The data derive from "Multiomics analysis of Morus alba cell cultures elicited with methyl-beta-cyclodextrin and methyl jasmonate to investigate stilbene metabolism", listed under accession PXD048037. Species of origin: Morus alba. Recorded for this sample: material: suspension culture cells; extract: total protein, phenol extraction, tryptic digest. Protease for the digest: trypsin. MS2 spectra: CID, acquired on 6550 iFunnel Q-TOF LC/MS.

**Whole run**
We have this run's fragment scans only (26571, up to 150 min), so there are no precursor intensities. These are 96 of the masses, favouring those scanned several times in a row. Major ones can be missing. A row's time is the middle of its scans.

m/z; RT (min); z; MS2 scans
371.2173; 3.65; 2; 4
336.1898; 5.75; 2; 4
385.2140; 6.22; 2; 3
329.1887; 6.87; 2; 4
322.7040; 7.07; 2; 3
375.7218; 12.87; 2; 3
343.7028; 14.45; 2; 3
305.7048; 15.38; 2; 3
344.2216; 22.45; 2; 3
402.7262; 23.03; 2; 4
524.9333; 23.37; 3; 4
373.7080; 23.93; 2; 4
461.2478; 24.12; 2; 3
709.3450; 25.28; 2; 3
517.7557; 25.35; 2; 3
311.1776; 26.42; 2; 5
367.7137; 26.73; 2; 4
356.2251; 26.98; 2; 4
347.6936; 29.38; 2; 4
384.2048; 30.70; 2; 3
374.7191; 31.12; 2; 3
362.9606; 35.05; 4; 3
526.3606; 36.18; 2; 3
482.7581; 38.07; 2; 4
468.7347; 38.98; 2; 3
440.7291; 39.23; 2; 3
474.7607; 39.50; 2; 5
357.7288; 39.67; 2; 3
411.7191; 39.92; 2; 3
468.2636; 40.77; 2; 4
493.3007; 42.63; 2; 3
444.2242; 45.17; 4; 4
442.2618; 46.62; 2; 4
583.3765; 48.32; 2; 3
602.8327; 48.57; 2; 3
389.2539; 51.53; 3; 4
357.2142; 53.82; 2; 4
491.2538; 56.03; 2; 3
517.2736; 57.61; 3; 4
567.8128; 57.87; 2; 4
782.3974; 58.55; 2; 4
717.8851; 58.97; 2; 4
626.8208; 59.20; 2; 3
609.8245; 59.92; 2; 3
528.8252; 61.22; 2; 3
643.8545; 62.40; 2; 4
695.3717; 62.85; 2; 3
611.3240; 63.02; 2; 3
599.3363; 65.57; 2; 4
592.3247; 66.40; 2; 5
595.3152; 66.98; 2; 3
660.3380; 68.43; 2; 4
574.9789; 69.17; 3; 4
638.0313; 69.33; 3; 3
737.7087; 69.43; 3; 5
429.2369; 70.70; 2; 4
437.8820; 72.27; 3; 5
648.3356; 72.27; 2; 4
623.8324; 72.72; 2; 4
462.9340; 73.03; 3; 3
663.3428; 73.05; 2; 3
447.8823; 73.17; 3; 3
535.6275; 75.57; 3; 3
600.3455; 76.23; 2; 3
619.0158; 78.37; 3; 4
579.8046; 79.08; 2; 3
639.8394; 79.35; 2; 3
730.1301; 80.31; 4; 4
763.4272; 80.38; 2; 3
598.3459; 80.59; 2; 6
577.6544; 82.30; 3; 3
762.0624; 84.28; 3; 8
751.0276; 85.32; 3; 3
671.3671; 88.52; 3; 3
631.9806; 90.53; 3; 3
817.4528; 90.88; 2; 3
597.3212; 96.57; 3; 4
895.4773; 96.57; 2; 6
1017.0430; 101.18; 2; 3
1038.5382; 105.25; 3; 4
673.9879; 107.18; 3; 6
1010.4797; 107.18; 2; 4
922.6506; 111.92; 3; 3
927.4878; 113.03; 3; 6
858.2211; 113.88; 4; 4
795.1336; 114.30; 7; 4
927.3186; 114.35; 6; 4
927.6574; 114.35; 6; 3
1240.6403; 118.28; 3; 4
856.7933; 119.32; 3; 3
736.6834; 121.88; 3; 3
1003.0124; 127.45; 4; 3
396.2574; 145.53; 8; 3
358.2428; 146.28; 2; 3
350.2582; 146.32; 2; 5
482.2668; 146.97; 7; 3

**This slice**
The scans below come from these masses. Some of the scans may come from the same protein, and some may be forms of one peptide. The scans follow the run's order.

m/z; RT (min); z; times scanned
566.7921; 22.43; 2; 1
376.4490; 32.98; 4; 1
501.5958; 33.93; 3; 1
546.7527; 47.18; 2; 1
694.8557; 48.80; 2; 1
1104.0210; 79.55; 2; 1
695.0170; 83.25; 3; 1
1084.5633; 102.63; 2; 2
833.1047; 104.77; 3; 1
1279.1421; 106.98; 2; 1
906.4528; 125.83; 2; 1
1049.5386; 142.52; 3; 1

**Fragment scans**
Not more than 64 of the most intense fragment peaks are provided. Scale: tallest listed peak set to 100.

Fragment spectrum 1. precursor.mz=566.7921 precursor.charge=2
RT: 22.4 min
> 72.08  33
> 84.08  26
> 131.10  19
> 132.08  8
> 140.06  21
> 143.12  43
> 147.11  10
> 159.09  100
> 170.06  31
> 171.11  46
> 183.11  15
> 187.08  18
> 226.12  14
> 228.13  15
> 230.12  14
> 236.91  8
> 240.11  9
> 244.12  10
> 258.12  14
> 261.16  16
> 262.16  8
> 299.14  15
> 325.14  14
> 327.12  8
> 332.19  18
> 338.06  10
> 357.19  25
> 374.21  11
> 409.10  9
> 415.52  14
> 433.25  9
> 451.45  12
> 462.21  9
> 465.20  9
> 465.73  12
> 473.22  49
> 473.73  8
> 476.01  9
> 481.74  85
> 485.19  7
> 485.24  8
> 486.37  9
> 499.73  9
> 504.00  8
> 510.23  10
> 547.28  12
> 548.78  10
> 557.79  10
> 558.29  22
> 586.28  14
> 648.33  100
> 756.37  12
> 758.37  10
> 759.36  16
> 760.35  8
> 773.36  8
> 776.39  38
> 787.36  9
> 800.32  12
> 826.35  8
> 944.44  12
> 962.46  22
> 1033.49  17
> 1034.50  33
Matched peaks: 147.11 is y1, 261.16 is y2, 332.19 is y3, 433.25 is y4, 547.28 is y5, 648.33 is y6, 776.39 is y7, 962.46 is y8, 481.74 is y8²⁺, 1033.49 is y9, 171.11 is b2, 357.19 is b3, 485.24 is b4, 586.28 is b5, 758.37 is y7-H2O, 759.36 is y7-NH3, 944.44 is y8-H2O, 473.22 is y8-NH3²⁺, 143.12 is a2, 557.79 is parent-H2O²⁺, 72.08 is imm(V), 84.08 is imm(K-NH3), 159.09 is imm(W)
Suggested sequence: VAWQTNTANK
Posterior probability: 99%
Other contenders: none in contention
Source protein: Epidermis-specific secreted glycoprotein EP1 (L484_018658, W9S9U6, Morus notabilis)

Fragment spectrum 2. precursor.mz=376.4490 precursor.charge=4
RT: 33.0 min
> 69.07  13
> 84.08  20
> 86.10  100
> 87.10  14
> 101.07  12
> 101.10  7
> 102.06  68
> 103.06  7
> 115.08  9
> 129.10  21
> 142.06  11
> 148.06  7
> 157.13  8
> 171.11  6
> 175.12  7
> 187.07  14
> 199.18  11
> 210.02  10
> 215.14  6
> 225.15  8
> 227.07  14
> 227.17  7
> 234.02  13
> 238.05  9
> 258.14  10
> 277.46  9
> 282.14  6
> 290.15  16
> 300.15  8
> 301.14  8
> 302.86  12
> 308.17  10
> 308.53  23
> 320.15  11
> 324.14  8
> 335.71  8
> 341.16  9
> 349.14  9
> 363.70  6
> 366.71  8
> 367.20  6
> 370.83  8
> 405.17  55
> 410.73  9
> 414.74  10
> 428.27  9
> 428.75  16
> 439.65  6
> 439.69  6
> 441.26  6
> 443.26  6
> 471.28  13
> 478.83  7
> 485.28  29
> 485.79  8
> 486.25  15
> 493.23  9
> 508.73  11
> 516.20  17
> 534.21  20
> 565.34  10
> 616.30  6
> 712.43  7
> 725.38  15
Matched peaks: 175.12 is y1, 290.15 is y2, 405.17 is y3, 534.21 is y4, 486.25 is b4, 428.75 is b7²⁺, 485.28 is b8²⁺, 516.20 is y4-H2O, 84.08 is imm(K-NH3), 86.10 is imm(L/I), 102.06 is imm(E)
Suggested sequence: KEEVKIEIEDDR
Posterior probability: 99%
Other contenders: none in contention
Source protein: SHSP domain-containing protein (L484_000756, W9R7P7, Morus notabilis)

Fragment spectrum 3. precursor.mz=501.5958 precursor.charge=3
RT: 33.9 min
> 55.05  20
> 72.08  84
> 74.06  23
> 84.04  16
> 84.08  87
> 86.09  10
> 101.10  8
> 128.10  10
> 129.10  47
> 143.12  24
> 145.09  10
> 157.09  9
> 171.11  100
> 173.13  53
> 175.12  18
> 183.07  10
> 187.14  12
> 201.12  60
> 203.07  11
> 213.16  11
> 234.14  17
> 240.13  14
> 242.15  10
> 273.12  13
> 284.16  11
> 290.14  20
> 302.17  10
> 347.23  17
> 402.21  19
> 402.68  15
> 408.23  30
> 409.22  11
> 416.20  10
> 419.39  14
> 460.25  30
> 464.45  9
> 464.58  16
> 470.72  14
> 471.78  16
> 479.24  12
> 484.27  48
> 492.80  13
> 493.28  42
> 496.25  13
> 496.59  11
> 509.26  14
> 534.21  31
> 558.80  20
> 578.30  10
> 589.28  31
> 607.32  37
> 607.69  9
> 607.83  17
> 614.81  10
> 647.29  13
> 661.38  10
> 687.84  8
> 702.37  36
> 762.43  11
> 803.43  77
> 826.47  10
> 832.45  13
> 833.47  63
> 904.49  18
Same neutral mass as scan 2, at another charge. Shared peaks include scan 2's y1, y2 and y4.
Matched peaks: 175.12 is y1, 290.14 is y2, 534.21 is y4, 647.29 is y5, 509.26 is y8²⁺, 558.80 is y9²⁺, 687.84 is y11²⁺, 607.32 is b10²⁺, 273.12 is y2-NH3, 614.81 is y10-NH3²⁺, 240.13 is b2-H2O, 72.08 is imm(V), 84.08 is imm(K-NH3), 86.09 is imm(L/I)
Suggested sequence: KEEVKIEIEDDR
Posterior probability: 99%
Other contenders: none in contention
Source protein: SHSP domain-containing protein (L484_000756, W9R7P7, Morus notabilis)

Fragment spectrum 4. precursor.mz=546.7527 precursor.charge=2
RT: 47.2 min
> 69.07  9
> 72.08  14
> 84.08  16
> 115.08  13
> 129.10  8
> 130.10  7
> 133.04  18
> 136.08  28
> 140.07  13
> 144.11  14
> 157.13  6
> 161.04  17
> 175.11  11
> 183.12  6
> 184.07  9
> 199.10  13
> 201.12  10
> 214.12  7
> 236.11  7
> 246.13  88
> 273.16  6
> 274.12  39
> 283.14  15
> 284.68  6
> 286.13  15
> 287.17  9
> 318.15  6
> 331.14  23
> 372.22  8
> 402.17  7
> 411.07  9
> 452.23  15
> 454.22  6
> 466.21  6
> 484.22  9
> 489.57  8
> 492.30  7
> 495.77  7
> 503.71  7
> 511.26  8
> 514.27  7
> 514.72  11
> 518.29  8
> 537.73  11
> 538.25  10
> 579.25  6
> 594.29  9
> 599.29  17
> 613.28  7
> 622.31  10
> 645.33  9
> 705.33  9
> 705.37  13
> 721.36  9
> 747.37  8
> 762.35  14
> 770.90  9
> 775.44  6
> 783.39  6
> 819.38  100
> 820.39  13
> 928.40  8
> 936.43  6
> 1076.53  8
Matched peaks: 452.23 is y3, 599.29 is y4, 762.35 is y5, 819.38 is y6, 274.12 is b2, 331.14 is b3, 133.04 is a1, 246.13 is a2, 537.73 is parent-H2O²⁺, 136.08 is imm(Y)
Suggested sequence: C[Carbamidomethyl]LGYFYNR
Posterior probability: 98%
Other contenders: none in contention
Source protein: a variant or close relative of Epidermis-specific secreted glycoprotein EP1 (L484_018658, W9S9U6, Morus notabilis)

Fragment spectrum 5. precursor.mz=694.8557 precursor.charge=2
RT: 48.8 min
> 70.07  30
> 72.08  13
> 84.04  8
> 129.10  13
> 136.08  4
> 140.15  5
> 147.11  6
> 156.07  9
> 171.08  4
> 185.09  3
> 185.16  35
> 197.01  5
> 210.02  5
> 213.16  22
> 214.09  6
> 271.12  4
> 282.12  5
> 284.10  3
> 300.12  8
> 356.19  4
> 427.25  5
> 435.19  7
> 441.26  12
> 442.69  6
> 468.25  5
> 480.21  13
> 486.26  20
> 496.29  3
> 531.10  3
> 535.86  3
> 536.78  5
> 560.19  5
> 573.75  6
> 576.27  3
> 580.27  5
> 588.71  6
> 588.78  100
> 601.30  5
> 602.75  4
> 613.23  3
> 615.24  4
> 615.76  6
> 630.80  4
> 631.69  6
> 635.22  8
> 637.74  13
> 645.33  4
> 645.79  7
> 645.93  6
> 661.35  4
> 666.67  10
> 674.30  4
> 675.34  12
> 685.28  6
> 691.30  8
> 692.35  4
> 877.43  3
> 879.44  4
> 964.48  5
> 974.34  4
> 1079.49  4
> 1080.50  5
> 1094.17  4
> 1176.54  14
Matched peaks: 147.11 is y1, 486.26 is y4, 601.30 is y5, 877.43 is y7, 964.48 is y8, 1079.49 is y9, 1176.54 is y10, 588.78 is y10²⁺, 645.33 is y11²⁺, 213.16 is b2, 675.34 is b6, 468.25 is y4-H2O, 580.27 is y10-NH3²⁺, 185.16 is a2, 576.27 is internal-PDSYI, 691.30 is internal-PDSYID, 70.07 is imm(P), 72.08 is imm(V), 136.08 is imm(Y), 1080.50 is y9 isotope
Suggested sequence: VLPDSYIDPQNK
Posterior probability: 99%
Other contenders: none in contention
Source protein: MORF/ORRM1/DAG-like MORF domain-containing protein (L484_003751, W9ST80, Morus notabilis)

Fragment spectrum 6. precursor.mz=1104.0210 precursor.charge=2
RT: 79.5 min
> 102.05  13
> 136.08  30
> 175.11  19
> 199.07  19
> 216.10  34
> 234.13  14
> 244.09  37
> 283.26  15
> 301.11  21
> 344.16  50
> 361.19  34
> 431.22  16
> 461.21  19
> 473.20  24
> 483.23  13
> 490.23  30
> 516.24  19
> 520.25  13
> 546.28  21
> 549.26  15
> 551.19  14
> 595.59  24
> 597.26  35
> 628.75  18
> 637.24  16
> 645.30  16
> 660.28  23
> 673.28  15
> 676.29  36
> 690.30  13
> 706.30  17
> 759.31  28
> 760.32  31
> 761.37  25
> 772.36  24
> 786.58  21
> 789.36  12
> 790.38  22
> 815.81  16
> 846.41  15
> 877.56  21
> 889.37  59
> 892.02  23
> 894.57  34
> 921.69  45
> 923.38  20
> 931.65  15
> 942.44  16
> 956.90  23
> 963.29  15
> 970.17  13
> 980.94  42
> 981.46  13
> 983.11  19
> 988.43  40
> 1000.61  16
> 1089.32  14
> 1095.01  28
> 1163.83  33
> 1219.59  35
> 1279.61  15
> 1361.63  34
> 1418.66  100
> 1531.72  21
Matched peaks: 175.11 is y1, 597.26 is y5, 760.32 is y6, 889.37 is y7, 988.43 is y8, 1361.63 is y11, 1418.66 is y12, 1531.72 is y13, 980.94 is y17²⁺, 361.19 is b3, 490.23 is b4, 676.29 is b6, 789.36 is b7, 846.41 is b8, 1219.59 is b11, 344.16 is b3-NH3, 473.20 is b4-NH3, 772.36 is b7-NH3, 1095.01 is parent-H2O²⁺, 244.09 is internal-NE, 136.08 is imm(Y)
Suggested sequence: FVNEGELGPYIVEYDGSYR
Posterior probability: 99%
Other contenders: none in contention
Source protein: Epidermis-specific secreted glycoprotein EP1 (L484_018658, W9S9U6, Morus notabilis)

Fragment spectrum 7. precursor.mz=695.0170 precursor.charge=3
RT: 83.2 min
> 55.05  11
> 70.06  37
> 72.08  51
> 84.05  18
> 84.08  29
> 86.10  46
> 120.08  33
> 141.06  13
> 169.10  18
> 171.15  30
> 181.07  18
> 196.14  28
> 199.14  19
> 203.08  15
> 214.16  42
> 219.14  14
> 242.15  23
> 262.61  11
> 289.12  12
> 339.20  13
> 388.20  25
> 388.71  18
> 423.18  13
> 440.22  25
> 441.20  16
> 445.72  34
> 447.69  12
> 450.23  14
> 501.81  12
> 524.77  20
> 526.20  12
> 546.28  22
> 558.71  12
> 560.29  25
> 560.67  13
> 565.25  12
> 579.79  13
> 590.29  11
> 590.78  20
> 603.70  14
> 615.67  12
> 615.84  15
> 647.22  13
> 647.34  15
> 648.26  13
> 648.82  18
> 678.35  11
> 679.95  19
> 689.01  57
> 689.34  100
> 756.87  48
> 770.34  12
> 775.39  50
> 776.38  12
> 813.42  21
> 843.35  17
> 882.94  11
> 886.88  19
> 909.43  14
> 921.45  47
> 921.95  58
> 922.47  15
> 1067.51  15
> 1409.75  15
Matched peaks: 450.23 is y4, 565.25 is y5, 678.35 is y6, 775.39 is y7, 388.20 is y7²⁺, 590.29 is y11²⁺, 756.87 is y14²⁺, 813.42 is y15²⁺, 921.45 is y17²⁺, 242.15 is b2, 440.22 is b4-H2O, 441.20 is b4-NH3, 214.16 is a2, 689.01 is parent-H2O³⁺, 689.34 is parent-NH3³⁺, 169.10 is internal-PA, 70.06 is imm(P), 72.08 is imm(V), 84.05 is imm(E-H2O), 86.10 is imm(L/I), 921.95 is y17²⁺ isotope
Suggested sequence: QISELGIYPAVDPLDSTSR with a sodium ion in place of a proton (+21.982 Da) (unlocalised)
Posterior probability: 40%
Other contenders: something else 60%
Source protein: ATP synthase subunit beta (L484_025862, W9R2H6, Morus notabilis), if the peptide is right

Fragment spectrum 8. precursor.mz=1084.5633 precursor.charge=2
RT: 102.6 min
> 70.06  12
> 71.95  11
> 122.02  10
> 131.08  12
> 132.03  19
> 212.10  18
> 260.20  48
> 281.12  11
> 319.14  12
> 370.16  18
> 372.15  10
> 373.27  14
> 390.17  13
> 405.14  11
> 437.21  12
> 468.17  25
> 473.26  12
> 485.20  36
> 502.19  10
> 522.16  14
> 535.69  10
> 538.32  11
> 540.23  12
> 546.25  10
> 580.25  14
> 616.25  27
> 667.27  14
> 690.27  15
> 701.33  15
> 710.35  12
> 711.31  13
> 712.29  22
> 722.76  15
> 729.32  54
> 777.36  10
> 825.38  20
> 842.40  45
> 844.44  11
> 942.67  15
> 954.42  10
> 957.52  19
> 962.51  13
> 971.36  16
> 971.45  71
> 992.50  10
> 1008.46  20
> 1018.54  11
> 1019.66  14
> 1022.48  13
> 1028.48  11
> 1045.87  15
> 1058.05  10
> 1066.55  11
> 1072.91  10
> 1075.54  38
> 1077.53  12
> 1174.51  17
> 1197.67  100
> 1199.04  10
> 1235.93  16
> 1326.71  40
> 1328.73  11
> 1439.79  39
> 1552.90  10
Matched peaks: 260.20 is y2, 1197.67 is y10, 1326.71 is y11, 1439.79 is y12, 212.10 is b2, 485.20 is b5, 729.32 is b7, 842.40 is b8, 971.45 is b9, 1018.54 is y18-H2O²⁺, 281.12 is b3-H2O, 468.17 is b5-NH3, 711.31 is b7-H2O, 712.29 is b7-NH3, 825.38 is b8-NH3, 954.42 is b9-NH3, 701.33 is a7, 70.06 is imm(P)
Suggested sequence: NPSADMLLEPEELNLELIK
Posterior probability: 90%
Other contenders: none in contention
Source protein: fructokinase (L484_003616, W9RP12, Morus notabilis)

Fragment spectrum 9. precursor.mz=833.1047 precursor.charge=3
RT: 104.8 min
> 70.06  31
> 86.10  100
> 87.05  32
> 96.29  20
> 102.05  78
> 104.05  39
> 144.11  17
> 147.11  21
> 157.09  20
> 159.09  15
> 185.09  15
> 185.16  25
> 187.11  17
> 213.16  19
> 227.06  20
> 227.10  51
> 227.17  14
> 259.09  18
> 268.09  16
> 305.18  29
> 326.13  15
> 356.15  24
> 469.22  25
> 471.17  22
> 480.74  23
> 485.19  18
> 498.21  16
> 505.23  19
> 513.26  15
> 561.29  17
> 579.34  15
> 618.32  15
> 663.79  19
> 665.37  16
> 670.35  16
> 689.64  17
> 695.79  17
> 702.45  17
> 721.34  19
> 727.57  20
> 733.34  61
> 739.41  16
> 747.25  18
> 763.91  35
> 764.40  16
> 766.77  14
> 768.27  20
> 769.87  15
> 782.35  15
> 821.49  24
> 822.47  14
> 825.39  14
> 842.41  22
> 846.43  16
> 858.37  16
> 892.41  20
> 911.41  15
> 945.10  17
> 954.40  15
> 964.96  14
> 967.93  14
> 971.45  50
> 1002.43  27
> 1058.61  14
Matched peaks: 702.45 is y6, 1058.61 is y9, 763.91 is y13²⁺, 485.19 is b5, 842.41 is b8, 971.45 is b9, 87.05 is a1, 469.22 is internal-LEPE, 70.06 is imm(P), 86.10 is imm(L/I), 102.05 is imm(E), 104.05 is imm(M)
Suggested sequence: NPSADMLLEPEELNLELIKSAK[Carbamyl]
Posterior probability: 30%
Other contenders: NPSADMLLEPEELNLELIK[Carbamyl]SAK 10%; something else 60%
The fragments leave the site open.
Source protein: fructokinase (L484_003616, W9RP12, Morus notabilis), if the peptide is right

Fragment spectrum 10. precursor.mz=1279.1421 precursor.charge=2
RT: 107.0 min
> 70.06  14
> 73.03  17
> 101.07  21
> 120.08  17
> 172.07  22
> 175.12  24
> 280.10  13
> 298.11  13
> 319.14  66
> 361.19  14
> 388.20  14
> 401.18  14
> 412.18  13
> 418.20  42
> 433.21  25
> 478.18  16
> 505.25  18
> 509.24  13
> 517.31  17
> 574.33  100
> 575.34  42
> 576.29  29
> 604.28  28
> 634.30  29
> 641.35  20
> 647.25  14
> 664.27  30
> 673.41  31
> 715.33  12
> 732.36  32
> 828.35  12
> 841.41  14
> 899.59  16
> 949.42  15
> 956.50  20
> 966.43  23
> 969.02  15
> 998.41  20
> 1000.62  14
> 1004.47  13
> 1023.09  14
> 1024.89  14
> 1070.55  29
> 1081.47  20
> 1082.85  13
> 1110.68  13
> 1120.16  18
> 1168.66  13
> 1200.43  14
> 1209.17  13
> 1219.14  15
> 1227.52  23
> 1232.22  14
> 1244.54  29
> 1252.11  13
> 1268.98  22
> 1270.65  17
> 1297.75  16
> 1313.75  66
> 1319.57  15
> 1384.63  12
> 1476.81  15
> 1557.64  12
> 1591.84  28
Matched peaks: 517.31 is y4, 574.33 is y5, 673.41 is y6, 1000.62 is y9, 1313.75 is y12, 1476.81 is y13, 1591.84 is y14, 1070.55 is y18²⁺, 172.07 is b2, 319.14 is b3, 418.20 is b4, 604.28 is b5, 732.36 is b6, 966.43 is b8, 1081.47 is b9, 1244.54 is b10, 1557.64 is b13, 401.18 is b4-NH3, 715.33 is b6-NH3, 949.42 is b8-NH3, 1227.52 is b10-NH3, 576.29 is a5, 1270.65 is parent-NH3²⁺, 641.35 is internal-PTDTLL, 70.06 is imm(P), 101.07 is imm(Q)
Suggested sequence: GNFVWQSFDYPTDTLLVGQTLR
Posterior probability: 99%
Other contenders: none in contention
Source protein: a variant or close relative of Epidermis-specific secreted glycoprotein EP1 (L484_018658, W9S9U6, Morus notabilis)

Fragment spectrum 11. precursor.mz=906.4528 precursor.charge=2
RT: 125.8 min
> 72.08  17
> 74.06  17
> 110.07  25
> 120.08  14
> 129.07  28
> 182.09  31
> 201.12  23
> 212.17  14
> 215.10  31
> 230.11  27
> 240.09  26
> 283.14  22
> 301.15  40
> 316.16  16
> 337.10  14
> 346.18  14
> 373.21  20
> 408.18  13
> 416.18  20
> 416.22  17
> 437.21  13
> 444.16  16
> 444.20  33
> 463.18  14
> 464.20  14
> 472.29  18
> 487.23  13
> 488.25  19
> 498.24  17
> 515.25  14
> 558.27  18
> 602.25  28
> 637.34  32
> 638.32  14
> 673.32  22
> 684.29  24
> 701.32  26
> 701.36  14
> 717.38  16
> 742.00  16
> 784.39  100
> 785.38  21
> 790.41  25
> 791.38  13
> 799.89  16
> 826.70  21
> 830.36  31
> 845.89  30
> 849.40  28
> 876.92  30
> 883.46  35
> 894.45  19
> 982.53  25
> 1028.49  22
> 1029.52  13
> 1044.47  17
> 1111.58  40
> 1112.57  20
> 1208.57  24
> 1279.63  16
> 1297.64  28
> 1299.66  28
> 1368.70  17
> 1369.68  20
Matched peaks: 437.21 is y3, 637.34 is y5, 784.39 is y6, 883.46 is y7, 982.53 is y8, 1111.58 is y9, 1297.64 is y10, 1368.70 is y11, 215.10 is b2, 316.16 is b3, 444.20 is b4, 515.25 is b5, 701.32 is b6, 830.36 is b7, 1028.49 is b9, 1279.63 is y10-H2O, 790.41 is y13-H2O²⁺, 684.29 is b6-NH3, 673.32 is a6, 283.14 is internal-TQA-H2O, 301.15 is internal-TQA, 416.18 is internal-DTQA, 487.23 is internal-TQAW, 72.08 is imm(V), 74.06 is imm(T), 120.08 is imm(F)
Suggested sequence: VDTQAWEVVFSIFDR
Posterior probability: 99%
Other contenders: none in contention
Source protein: Epidermis-specific secreted glycoprotein EP1 (L484_018658, W9S9U6, Morus notabilis)

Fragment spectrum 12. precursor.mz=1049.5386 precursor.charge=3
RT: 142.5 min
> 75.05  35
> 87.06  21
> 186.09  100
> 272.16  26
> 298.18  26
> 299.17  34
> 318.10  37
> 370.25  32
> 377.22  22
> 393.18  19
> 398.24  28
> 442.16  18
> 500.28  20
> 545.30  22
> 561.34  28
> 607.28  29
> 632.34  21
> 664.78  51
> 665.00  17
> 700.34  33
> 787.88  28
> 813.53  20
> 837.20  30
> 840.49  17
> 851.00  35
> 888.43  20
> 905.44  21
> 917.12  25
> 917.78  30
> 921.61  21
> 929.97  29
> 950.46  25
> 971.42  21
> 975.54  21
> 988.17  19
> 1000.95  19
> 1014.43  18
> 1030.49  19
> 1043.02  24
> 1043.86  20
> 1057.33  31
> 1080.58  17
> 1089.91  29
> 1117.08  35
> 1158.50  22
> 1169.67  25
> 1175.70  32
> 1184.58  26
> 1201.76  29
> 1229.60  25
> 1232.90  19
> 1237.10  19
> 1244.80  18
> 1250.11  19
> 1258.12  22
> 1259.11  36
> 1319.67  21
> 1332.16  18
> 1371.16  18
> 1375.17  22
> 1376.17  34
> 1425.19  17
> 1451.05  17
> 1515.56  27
Matched peaks: none
Suggested sequence: unknown

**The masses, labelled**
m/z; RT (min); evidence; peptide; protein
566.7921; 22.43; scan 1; VAWQTNTANK; Epidermis-specific secreted glycoprotein EP1 (W9S9U6)
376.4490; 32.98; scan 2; KEEVKIEIEDDR; SHSP domain-containing protein (W9R7P7)
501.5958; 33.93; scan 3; KEEVKIEIEDDR; SHSP domain-containing protein (W9R7P7)
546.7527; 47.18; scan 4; C[Carbamidomethyl]LGYFYNR; a variant or close relative of Epidermis-specific secreted glycoprotein EP1 (W9S9U6)
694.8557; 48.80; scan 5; VLPDSYIDPQNK; MORF/ORRM1/DAG-like MORF domain-containing protein (W9ST80)
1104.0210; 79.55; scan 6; FVNEGELGPYIVEYDGSYR; Epidermis-specific secreted glycoprotein EP1 (W9S9U6)
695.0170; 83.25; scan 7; QISELGIYPAVDPLDSTSR, carrying a sodium ion in place of a proton (+21.982 Da) at an undetermined site (only a guess); ATP synthase subunit beta (W9R2H6), if the peptide is right
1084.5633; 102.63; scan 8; NPSADMLLEPEELNLELIK; fructokinase (W9RP12)
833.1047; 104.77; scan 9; NPSADMLLEPEELNLELIKSAK[Carbamyl] (only a guess); fructokinase (W9RP12), if the peptide is right
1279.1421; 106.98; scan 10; GNFVWQSFDYPTDTLLVGQTLR; a variant or close relative of Epidermis-specific secreted glycoprotein EP1 (W9S9U6)
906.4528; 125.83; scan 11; VDTQAWEVVFSIFDR; Epidermis-specific secreted glycoprotein EP1 (W9S9U6)
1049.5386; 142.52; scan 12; not assigned; -

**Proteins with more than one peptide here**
- Scans 1, 4, 6, 10 and 11: 5 peptides of Epidermis-specific secreted glycoprotein EP1 (L484_018658, W9S9U6, Morus notabilis) or of its close relatives.